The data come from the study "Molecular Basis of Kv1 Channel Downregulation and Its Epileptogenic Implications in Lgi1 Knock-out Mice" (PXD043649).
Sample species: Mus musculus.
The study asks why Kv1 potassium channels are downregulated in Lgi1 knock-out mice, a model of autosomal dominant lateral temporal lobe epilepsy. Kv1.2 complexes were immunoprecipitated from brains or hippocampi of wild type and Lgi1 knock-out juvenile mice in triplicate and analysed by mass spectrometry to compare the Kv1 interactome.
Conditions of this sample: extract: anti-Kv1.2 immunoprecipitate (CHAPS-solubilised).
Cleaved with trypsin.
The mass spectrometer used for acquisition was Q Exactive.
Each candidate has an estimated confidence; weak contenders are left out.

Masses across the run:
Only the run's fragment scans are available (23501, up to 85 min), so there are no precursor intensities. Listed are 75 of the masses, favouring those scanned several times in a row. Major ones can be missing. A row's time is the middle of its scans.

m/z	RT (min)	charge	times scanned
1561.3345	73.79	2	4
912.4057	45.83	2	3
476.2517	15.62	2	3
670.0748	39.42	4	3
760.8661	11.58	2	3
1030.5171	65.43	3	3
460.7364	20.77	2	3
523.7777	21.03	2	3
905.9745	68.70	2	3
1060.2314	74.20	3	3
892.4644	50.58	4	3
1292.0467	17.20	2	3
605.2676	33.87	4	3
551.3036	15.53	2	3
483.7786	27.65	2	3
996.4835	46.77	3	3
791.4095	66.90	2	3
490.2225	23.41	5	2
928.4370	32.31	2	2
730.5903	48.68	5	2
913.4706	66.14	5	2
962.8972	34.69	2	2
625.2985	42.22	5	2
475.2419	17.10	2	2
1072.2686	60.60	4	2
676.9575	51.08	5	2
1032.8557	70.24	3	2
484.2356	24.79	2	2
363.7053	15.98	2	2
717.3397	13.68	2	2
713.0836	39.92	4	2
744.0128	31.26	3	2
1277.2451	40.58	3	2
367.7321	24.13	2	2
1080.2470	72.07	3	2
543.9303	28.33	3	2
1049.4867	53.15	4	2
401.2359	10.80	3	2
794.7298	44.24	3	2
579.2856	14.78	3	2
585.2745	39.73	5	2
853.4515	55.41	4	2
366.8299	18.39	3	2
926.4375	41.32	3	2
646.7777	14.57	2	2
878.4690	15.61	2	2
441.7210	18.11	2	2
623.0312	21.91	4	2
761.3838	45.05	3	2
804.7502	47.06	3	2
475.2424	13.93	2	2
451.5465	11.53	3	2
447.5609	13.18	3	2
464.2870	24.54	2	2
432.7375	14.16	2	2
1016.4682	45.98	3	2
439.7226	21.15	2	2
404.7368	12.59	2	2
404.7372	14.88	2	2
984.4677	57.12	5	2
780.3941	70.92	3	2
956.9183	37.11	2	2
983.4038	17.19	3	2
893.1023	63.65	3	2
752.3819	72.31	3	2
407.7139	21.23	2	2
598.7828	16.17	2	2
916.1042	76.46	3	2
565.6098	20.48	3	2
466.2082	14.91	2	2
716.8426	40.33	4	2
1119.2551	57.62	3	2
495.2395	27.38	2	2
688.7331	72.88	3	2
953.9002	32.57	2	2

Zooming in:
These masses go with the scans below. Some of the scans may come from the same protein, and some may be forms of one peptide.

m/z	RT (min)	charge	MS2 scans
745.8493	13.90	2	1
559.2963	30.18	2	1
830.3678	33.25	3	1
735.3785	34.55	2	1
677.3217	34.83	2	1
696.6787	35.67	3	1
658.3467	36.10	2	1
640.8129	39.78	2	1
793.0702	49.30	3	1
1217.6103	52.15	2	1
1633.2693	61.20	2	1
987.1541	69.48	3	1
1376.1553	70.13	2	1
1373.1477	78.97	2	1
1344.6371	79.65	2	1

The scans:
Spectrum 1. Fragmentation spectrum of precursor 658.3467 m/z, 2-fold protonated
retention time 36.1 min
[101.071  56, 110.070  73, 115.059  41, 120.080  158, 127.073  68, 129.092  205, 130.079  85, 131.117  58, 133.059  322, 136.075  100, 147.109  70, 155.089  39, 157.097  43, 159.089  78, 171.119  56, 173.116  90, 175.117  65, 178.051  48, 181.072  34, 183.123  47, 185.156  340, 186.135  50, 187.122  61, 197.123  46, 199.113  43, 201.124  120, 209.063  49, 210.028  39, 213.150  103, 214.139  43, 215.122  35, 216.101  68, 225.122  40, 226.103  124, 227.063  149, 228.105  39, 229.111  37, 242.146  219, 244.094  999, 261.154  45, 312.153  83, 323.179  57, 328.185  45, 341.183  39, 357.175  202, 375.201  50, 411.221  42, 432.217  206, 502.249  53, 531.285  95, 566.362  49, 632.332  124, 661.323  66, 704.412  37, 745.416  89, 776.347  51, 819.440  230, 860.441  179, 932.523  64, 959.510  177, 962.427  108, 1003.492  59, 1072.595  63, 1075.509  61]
Call: DQIVDLTVGNNK
P(correct): 0.99
Interpreted peaks:
261.154,y2
375.201,y3
432.217,y4
531.285,y5
632.332,y6
745.416,y7
860.441,y8
959.510,y9
1072.595,y10
244.094,b2
357.175,b3
227.063,b2-NH3
328.185,internal IVD
101.071,Imm-Q

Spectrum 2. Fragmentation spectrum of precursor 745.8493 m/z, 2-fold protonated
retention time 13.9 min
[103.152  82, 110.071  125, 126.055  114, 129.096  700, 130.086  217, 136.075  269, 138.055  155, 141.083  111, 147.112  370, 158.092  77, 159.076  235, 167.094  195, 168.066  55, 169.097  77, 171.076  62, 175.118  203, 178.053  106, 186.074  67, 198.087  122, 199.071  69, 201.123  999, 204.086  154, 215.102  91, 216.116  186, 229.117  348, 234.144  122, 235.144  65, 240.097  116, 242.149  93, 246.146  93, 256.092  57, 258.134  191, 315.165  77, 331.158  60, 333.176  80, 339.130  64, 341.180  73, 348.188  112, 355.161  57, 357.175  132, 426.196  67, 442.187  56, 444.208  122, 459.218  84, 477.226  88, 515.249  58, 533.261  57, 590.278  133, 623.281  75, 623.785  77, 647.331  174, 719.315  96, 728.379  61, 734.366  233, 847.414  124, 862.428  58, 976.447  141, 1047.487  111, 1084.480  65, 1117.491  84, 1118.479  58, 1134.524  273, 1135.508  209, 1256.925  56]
Call: DLQSAEKEEQE(cam)K
P(correct): 0.75
Interpreted peaks:
147.112,y1
333.176,y2
590.278,y4
719.315,y5
847.414,y6
976.447,y7
1047.487,y8
1134.524,y9
229.117,b2
357.175,b3
444.208,b4
515.249,b5
130.086,y1-NH3
315.165,y2-H2O
1117.491,y9-NH3
623.281,y10-NH3 2+
426.196,b4-H2O
201.123,a2
623.785,y10-NH3 2+ isotope

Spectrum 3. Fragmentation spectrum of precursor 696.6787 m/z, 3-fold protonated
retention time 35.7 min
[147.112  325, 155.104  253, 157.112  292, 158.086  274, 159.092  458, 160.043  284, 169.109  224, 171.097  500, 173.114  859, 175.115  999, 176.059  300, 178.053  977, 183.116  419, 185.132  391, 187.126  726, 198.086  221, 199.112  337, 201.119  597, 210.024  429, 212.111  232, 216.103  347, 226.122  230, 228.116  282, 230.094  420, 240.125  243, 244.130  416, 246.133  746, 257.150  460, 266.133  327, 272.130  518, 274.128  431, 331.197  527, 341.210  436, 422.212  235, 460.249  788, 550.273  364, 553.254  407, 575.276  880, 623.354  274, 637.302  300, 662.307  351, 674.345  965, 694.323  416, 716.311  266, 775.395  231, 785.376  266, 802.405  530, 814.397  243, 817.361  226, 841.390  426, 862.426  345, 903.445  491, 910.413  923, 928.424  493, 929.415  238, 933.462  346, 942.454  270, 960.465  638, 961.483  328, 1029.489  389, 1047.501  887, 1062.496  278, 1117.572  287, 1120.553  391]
Call: (cam)-NLHQSGFSLSGTQVDEGVR
P(correct): 0.45
Could also be: NLH(cam)QSGFSLSGTQVDEGVR, 0.25
Interpreted peaks (best match):
175.115,y1
460.249,y4
575.276,y5
674.345,y6
802.405,y7
903.445,y8
960.465,y9
1047.501,y10
422.212,b3
550.273,b4
637.302,b5
694.323,b6
841.390,b7
928.424,b8
785.376,y7-NH3
942.454,y9-H2O
1029.489,y10-H2O
910.413,b8-H2O

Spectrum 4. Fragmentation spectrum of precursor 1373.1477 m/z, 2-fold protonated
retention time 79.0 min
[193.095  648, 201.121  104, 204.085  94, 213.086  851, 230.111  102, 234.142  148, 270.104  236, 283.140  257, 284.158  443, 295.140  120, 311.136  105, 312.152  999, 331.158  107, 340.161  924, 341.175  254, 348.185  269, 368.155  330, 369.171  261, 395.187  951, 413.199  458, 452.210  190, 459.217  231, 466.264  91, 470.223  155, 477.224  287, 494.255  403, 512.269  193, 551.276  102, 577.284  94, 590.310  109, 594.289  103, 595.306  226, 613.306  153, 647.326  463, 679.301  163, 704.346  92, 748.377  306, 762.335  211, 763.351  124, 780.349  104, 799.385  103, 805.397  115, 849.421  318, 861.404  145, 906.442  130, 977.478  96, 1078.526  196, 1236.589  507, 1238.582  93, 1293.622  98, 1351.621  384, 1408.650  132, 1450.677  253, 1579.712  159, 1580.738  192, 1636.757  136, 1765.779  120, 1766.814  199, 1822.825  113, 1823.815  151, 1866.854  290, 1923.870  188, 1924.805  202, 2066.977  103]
Call: (cam)-YFPDVTVTWEVDGTTQTTGIENSK
P(correct): 0.35
Could also be: YFPD(cam)VTVTWEVDGTTQTTGIENSK, 0.35
Interpreted peaks (best match):
234.142,y2
348.185,y3
477.224,y4
590.310,y5
647.326,y6
748.377,y7
849.421,y8
977.478,y9
1078.526,y10
1236.589,y12
1351.621,y13
1450.677,y14
1579.712,y15
1765.779,y16
1866.854,y17
2066.977,y19
368.155,b2
679.301,b5
780.349,b6
331.158,y3-NH3
459.217,y4-H2O
762.335,b6-H2O
861.404,b7-H2O
193.095,a1
340.161,a2
201.121,internal VT
213.086,internal PD
230.111,internal TQ
312.152,internal PDV
413.199,internal PDVT
512.269,internal PDVTV

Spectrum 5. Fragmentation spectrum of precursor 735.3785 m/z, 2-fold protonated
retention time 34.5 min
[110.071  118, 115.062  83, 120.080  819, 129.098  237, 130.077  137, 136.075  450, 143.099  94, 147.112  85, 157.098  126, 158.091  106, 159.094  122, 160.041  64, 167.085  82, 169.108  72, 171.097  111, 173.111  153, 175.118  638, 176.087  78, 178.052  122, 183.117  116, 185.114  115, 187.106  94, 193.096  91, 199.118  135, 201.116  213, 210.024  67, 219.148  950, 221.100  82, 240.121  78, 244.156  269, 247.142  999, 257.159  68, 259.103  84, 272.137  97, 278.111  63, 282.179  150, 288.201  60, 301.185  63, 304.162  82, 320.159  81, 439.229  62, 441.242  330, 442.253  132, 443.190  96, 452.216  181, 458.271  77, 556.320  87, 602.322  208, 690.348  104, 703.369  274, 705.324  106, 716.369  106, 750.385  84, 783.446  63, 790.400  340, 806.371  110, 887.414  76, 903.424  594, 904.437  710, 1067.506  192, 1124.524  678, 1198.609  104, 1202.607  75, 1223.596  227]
Call: VFVGYNSTGAE(cam)LR
P(correct): 0.70
Interpreted peaks:
175.118,y1
288.201,y2
602.322,y5
703.369,y6
790.400,y7
904.437,y8
1067.506,y9
1124.524,y10
1223.596,y11
247.142,b2
158.091,y1-NH3
887.414,y8-NH3
219.148,a2
278.111,internal YN
304.162,internal FVG
320.159,internal VGY
120.080,Imm-F
136.075,Imm-Y

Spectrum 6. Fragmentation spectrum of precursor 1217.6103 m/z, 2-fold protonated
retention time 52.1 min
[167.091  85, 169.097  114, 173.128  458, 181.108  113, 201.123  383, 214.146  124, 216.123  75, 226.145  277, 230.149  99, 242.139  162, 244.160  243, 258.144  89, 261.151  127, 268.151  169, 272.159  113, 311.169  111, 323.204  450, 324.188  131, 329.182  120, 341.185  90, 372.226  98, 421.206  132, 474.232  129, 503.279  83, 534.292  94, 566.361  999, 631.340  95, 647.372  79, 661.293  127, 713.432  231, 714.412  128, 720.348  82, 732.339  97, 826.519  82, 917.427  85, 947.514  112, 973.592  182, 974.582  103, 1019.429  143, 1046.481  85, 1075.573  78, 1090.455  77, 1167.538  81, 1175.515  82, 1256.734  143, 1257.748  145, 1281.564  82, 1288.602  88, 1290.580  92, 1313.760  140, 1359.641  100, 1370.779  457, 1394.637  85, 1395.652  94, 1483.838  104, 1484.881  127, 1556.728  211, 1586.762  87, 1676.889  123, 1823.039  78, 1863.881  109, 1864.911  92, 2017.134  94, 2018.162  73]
Call: (cam)-LASYLDKVQALEEANNDLENK
P(correct): 0.70
Interpreted peaks:
261.151,y2
503.279,y4
732.339,y6
917.427,y8
1046.481,y9
1175.515,y10
1288.602,y11
1359.641,y12
1586.762,y14
329.182,b3
720.348,b6
947.514,b8
1075.573,b9
311.169,b3-H2O
474.232,b4-H2O

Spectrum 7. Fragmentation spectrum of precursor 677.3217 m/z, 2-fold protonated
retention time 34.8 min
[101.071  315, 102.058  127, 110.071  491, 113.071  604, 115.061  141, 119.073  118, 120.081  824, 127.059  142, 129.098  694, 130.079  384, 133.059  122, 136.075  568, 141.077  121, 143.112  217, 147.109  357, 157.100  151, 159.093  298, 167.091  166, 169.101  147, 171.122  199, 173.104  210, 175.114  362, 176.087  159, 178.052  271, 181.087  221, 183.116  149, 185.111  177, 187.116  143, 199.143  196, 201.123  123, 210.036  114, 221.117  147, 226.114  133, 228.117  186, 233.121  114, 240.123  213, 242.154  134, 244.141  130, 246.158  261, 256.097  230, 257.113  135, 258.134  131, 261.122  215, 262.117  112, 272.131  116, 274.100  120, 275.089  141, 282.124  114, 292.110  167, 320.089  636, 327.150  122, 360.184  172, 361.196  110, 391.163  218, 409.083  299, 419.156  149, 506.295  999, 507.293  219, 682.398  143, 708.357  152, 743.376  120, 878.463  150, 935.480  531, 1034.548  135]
Call: M(ox)D(cam)VGGLSDPYVK
P(correct): 0.20
Could also be: (cam)-M(ox)DVGGLSDPYVK, 0.20
Interpreted peaks (best match):
506.295,y4
708.357,y6
878.463,y8
935.480,y9
1034.548,y10
320.089,b2
419.156,b3
391.163,a3
136.075,Imm-Y

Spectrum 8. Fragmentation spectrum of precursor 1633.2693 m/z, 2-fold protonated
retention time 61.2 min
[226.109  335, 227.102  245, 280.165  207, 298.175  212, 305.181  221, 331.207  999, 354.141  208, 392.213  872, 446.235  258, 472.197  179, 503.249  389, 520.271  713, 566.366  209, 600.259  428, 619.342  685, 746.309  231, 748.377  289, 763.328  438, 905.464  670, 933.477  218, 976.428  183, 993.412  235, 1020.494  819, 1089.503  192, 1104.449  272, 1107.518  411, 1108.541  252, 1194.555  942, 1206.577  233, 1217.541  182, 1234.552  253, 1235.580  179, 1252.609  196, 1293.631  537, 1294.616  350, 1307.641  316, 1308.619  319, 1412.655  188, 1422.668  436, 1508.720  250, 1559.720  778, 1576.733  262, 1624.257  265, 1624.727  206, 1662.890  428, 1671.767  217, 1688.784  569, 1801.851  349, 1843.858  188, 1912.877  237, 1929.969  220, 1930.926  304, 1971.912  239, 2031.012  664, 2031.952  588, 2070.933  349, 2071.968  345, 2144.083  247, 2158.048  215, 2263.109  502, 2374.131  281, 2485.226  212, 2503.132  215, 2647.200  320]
Call: DIENQYETQITQIEHEVSSSGQEVQSSAK as its M+1 isotope
P(correct): 0.80
Could also be: DIENQYETQITQ(deam)IEHEVSSSGQEVQSSAK, 0.10
Interpreted peaks (best match):
305.181,y3
392.213,y4
520.271,y5
619.342,y6
748.377,y7
933.477,y9
1020.494,y10
1107.518,y11
1194.555,y12
1293.631,y13
1422.668,y14
1559.720,y15
1688.784,y16
1801.851,y17
2144.083,y20
472.197,b4
600.259,b5
763.328,b6
993.412,b8
1234.552,b10
1576.733,b13
1971.912,b16
2070.933,b17
503.249,y5-NH3
1089.503,y11-H2O
1671.767,y16-NH3
1912.877,y18-NH3
2647.200,y24-H2O
746.309,b6-NH3
1104.449,b9-NH3
1217.541,b10-NH3
1624.257,prec-NH3 2+

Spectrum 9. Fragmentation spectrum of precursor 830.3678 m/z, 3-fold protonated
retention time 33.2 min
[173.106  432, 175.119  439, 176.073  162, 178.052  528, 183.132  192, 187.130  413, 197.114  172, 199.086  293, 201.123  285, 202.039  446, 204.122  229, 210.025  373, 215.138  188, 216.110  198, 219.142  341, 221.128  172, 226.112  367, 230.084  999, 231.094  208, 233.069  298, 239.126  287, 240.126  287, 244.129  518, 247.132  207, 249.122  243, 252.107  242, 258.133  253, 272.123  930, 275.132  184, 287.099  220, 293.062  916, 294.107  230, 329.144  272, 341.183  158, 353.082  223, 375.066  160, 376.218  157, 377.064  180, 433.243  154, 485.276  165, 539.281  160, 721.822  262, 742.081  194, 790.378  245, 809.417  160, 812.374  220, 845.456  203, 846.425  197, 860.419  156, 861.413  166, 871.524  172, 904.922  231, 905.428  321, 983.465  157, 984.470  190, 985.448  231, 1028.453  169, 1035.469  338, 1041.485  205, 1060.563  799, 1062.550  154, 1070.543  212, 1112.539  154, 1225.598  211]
Call: GDVFTC(cam)WVM(ox)HEALHNHYTQK
P(correct): 0.40
Interpreted peaks:
376.218,y3
539.281,y4
790.378,y6
812.374,y13 2+
905.428,y14 2+
985.448,y15 2+
272.123,b3
244.129,a3

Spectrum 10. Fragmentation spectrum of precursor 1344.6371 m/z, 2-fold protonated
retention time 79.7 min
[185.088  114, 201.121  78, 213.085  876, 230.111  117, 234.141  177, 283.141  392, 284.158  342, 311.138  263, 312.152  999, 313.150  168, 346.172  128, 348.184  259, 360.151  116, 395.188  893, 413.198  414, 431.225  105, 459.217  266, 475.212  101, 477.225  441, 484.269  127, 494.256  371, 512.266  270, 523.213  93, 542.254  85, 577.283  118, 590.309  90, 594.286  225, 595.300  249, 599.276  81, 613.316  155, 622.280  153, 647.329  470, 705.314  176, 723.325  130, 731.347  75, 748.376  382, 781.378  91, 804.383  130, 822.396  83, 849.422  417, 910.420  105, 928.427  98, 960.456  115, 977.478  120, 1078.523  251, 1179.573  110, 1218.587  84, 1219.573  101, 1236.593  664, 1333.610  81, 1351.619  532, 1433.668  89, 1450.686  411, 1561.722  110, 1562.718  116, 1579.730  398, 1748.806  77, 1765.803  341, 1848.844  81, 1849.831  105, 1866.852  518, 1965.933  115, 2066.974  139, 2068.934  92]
Call: YFPDVTVTWEVDGTTQTTGIENSK
P(correct): 0.99
Interpreted peaks:
234.141,y2
348.184,y3
477.225,y4
590.309,y5
647.329,y6
748.376,y7
849.422,y8
977.478,y9
1078.523,y10
1179.573,y11
1236.593,y12
1351.619,y13
1450.686,y14
1579.730,y15
1765.803,y16
1866.852,y17
1965.933,y18
2066.974,y19
311.138,b2
523.213,b4
622.280,b5
723.325,b6
822.396,b7
459.217,y4-H2O
731.347,y7-NH3
960.456,y9-NH3
1218.587,y12-H2O
1219.573,y12-NH3
1333.610,y13-H2O
1433.668,y14-NH3
1561.722,y15-H2O
1848.844,y17-H2O
1849.831,y17-NH3
705.314,b6-H2O
804.383,b7-H2O
283.141,a2
594.286,a5
201.121,internal VT
213.085,internal PD
230.111,internal TQ
312.152,internal PDV
360.151,internal FPD
413.198,internal PDVT
512.266,internal PDVTV
613.316,internal PDVTVT
1562.718,y15-H2O isotope

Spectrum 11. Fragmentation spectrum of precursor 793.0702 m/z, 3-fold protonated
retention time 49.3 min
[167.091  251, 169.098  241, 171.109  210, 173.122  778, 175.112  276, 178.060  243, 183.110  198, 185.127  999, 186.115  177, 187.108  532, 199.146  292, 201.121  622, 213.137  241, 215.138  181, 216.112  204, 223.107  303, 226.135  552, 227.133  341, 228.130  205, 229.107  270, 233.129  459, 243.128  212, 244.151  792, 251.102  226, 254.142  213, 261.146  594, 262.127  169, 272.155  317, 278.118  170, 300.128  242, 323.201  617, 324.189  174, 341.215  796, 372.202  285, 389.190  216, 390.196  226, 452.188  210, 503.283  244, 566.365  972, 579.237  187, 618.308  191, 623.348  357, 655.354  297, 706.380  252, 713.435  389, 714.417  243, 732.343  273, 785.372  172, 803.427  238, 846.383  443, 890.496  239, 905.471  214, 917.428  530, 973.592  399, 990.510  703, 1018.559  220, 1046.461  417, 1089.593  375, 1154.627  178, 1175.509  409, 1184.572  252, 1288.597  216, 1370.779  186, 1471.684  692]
Call: LASYLDKVQALEEANNDLENK
P(correct): 0.99
Interpreted peaks:
390.196,y3
503.283,y4
618.308,y5
732.343,y6
846.383,y7
917.428,y8
1046.461,y9
1175.509,y10
1288.597,y11
185.127,b2
272.155,b3
890.496,b8
1018.559,b9
1089.593,b10
785.372,y14-NH3 2+
300.128,internal ANN

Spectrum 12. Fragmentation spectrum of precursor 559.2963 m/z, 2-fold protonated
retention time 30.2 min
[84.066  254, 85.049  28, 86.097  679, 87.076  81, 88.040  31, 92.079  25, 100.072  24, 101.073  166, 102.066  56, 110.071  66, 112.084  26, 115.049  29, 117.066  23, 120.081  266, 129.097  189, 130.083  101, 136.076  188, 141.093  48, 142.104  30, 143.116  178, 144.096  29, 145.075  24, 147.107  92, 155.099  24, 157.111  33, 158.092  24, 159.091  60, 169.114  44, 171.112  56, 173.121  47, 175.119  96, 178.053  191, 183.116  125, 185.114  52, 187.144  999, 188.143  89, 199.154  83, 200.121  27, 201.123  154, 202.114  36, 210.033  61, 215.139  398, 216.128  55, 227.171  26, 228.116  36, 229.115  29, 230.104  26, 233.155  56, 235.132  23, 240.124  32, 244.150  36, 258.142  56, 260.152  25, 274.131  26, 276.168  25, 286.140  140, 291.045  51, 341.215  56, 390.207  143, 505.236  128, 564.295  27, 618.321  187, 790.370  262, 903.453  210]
Call: TLLD(cam)IDNTR
P(correct): 0.90
Interpreted peaks:
175.119,y1
276.168,y2
390.207,y3
505.236,y4
618.321,y5
790.370,y6
903.453,y7
215.139,b2
158.092,y1-NH3
187.144,a2
286.140,internal LD(cam)
86.097,Imm-L/I
88.040,Imm-D

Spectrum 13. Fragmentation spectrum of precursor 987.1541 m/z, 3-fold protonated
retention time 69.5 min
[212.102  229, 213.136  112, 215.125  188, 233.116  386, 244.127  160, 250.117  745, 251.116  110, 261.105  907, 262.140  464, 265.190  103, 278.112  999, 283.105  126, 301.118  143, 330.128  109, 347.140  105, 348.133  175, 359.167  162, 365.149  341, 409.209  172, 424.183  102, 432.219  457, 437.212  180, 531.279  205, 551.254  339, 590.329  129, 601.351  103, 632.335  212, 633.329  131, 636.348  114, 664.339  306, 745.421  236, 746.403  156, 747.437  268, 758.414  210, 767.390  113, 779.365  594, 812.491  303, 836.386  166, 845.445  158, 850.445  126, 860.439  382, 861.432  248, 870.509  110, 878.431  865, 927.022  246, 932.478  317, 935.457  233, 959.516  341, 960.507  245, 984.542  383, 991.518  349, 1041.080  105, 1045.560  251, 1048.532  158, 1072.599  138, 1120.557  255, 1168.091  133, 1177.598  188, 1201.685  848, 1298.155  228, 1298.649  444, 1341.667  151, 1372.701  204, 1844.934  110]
Call: NYSPYYNTIDDLKD(cam)QIVDLTVGNNK
P(correct): 0.35
Interpreted peaks:
432.219,y4
632.335,y6
745.421,y7
860.439,y8
959.516,y9
1072.599,y10
1372.701,y12
1168.091,y20 2+
1298.155,y22 2+
1341.667,y23 2+
278.112,b2
365.149,b3
244.127,y2-NH3
347.140,b3-H2O
250.117,a2
424.183,internal PYY
1298.649,y22 2+ isotope

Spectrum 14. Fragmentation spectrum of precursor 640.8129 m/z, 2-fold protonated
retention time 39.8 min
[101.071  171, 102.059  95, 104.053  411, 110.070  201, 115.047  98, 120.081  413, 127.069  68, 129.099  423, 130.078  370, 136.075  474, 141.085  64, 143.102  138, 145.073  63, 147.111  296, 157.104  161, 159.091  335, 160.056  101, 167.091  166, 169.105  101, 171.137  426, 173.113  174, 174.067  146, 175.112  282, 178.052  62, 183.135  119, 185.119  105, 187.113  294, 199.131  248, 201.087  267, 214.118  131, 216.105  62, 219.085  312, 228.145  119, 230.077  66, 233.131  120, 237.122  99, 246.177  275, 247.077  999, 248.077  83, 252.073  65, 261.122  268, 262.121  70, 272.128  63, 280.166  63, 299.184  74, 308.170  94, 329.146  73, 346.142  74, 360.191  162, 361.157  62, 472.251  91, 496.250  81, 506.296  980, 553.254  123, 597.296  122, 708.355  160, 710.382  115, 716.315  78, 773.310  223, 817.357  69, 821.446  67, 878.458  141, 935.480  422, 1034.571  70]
Call: MDVGGLSDPYVK
P(correct): 0.99
Interpreted peaks:
147.111,y1
246.177,y2
506.296,y4
708.355,y6
821.446,y7
878.458,y8
935.480,y9
1034.571,y10
247.077,b2
346.142,b3
214.118,internal VGG
329.146,internal DVGG
360.191,internal PYV
104.053,Imm-M
136.075,Imm-Y

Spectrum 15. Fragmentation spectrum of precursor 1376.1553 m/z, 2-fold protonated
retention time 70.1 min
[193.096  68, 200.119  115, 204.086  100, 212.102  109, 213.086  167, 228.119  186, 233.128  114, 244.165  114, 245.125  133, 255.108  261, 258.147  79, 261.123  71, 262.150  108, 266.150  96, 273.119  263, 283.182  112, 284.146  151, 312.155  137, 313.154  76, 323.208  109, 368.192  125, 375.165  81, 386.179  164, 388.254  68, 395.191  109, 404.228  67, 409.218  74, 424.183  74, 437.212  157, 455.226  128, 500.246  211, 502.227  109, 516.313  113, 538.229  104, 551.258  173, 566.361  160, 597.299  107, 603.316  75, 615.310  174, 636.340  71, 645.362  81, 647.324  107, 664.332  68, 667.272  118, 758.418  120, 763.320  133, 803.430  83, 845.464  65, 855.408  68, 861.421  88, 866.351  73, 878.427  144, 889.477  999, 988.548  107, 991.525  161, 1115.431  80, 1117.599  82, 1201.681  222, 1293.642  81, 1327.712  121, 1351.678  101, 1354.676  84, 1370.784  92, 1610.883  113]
Call: (cam)-NTLNPYYNESFSFEVPFEQIQK
P(correct): 0.40
Interpreted peaks:
388.254,y3
516.313,y4
645.362,y5
889.477,y7
988.548,y8
1117.599,y9
1351.678,y11
273.119,b2
500.246,b4
597.299,b5
258.147,y2-NH3
255.108,b2-H2O
368.192,b3-H2O
245.125,a2
375.165,internal NPY
424.183,internal PYY
502.227,internal PFEQ
538.229,internal NPYY
615.310,internal PFEQI
667.272,internal PYYNE

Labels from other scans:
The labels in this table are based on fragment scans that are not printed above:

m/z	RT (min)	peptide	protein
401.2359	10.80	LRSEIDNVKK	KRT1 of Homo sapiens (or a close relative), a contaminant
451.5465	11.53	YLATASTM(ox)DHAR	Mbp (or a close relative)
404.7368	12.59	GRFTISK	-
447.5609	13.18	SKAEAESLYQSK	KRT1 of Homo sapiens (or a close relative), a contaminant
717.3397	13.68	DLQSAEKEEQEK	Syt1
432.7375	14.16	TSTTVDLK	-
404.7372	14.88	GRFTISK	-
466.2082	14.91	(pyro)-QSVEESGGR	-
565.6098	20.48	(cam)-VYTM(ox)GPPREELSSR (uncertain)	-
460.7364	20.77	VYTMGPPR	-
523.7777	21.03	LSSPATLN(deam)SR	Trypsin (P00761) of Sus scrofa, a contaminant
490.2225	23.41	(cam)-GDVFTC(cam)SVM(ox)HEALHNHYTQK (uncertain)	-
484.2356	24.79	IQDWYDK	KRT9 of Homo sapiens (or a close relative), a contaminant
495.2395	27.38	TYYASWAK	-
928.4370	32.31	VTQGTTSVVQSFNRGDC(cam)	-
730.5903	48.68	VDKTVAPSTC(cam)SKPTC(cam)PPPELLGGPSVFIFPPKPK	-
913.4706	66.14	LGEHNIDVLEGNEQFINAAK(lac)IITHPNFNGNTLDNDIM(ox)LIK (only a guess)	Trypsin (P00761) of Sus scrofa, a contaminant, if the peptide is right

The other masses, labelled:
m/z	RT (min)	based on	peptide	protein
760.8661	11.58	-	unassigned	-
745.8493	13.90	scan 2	DLQSAEKEEQE(cam)K (uncertain)	Syt1, if the peptide is right
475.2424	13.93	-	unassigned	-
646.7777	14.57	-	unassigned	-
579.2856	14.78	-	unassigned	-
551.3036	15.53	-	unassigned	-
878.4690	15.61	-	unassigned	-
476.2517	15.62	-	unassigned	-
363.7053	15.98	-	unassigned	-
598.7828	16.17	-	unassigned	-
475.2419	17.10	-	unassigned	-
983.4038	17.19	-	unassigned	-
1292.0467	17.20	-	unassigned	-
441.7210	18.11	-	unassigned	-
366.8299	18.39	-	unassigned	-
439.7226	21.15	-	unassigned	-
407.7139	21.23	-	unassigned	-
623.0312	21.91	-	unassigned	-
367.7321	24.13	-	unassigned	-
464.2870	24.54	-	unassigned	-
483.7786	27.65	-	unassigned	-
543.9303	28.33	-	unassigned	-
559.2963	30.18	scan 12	TLLD(cam)IDNTR	KRT9 of Homo sapiens (or a close relative), a contaminant
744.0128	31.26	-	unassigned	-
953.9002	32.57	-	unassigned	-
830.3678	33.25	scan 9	GDVFTC(cam)WVM(ox)HEALHNHYTQK (only a guess)	-
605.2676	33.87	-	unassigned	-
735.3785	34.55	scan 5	VFVGYNSTGAE(cam)LR (uncertain)	Syt1, if the peptide is right
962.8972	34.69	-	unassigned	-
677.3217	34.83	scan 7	M(ox)D(cam)VGGLSDPYVK (only a guess)	Syt1 (or a close relative), if the peptide is right
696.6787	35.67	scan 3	(cam)-NLHQSGFSLSGTQVDEGVR (only a guess)	Dpysl3, if the peptide is right
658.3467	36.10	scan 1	DQIVDLTVGNNK	KRT9 of Homo sapiens (or a close relative), a contaminant
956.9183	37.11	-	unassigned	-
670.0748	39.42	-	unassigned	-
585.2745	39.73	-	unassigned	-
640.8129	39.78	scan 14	MDVGGLSDPYVK	Syt1 (or a close relative)
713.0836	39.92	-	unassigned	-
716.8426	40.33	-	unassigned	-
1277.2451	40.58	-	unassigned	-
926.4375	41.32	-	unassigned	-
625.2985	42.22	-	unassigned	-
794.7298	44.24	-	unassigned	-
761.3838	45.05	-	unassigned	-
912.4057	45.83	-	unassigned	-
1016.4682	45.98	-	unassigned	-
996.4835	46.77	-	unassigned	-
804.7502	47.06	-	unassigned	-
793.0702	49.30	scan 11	LASYLDKVQALEEANNDLENK	KRT9 of Homo sapiens (or a close relative), a contaminant
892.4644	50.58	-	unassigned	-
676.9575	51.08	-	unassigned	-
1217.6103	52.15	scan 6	(cam)-LASYLDKVQALEEANNDLENK (uncertain)	KRT9 of Homo sapiens (or a close relative), a contaminant, if the peptide is right
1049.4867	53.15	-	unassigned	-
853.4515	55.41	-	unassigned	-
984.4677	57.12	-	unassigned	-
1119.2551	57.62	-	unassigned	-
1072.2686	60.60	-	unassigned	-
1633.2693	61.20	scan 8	DIENQYETQITQIEHEVSSSGQEVQSSAK as its M+1 isotope (uncertain)	KRT9 of Homo sapiens (or a close relative), a contaminant
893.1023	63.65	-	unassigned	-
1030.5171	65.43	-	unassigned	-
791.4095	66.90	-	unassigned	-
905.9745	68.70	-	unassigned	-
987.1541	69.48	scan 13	NYSPYYNTIDDLKD(cam)QIVDLTVGNNK (only a guess)	KRT9 of Homo sapiens (or a close relative), a contaminant, if the peptide is right
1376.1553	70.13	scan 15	(cam)-NTLNPYYNESFSFEVPFEQIQK (only a guess)	Syt1, if the peptide is right
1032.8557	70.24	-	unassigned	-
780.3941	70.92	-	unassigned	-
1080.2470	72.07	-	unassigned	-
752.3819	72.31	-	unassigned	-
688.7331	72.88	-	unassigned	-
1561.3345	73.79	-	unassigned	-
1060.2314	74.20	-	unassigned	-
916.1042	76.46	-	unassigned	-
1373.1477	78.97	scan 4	(cam)-YFPDVTVTWEVDGTTQTTGIENSK (only a guess)	-
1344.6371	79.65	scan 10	YFPDVTVTWEVDGTTQTTGIENSK	-

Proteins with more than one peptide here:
- Scans 1, 8, 11 and 12: 4 peptides of Keratin, type I cytoskeletal 9 (KRT9, P35527, Homo sapiens), a common contaminant. These scans cover residues 164-184, 213-233 and 340-368 of its 623 residues. Scans 6 and 13 may belong here too.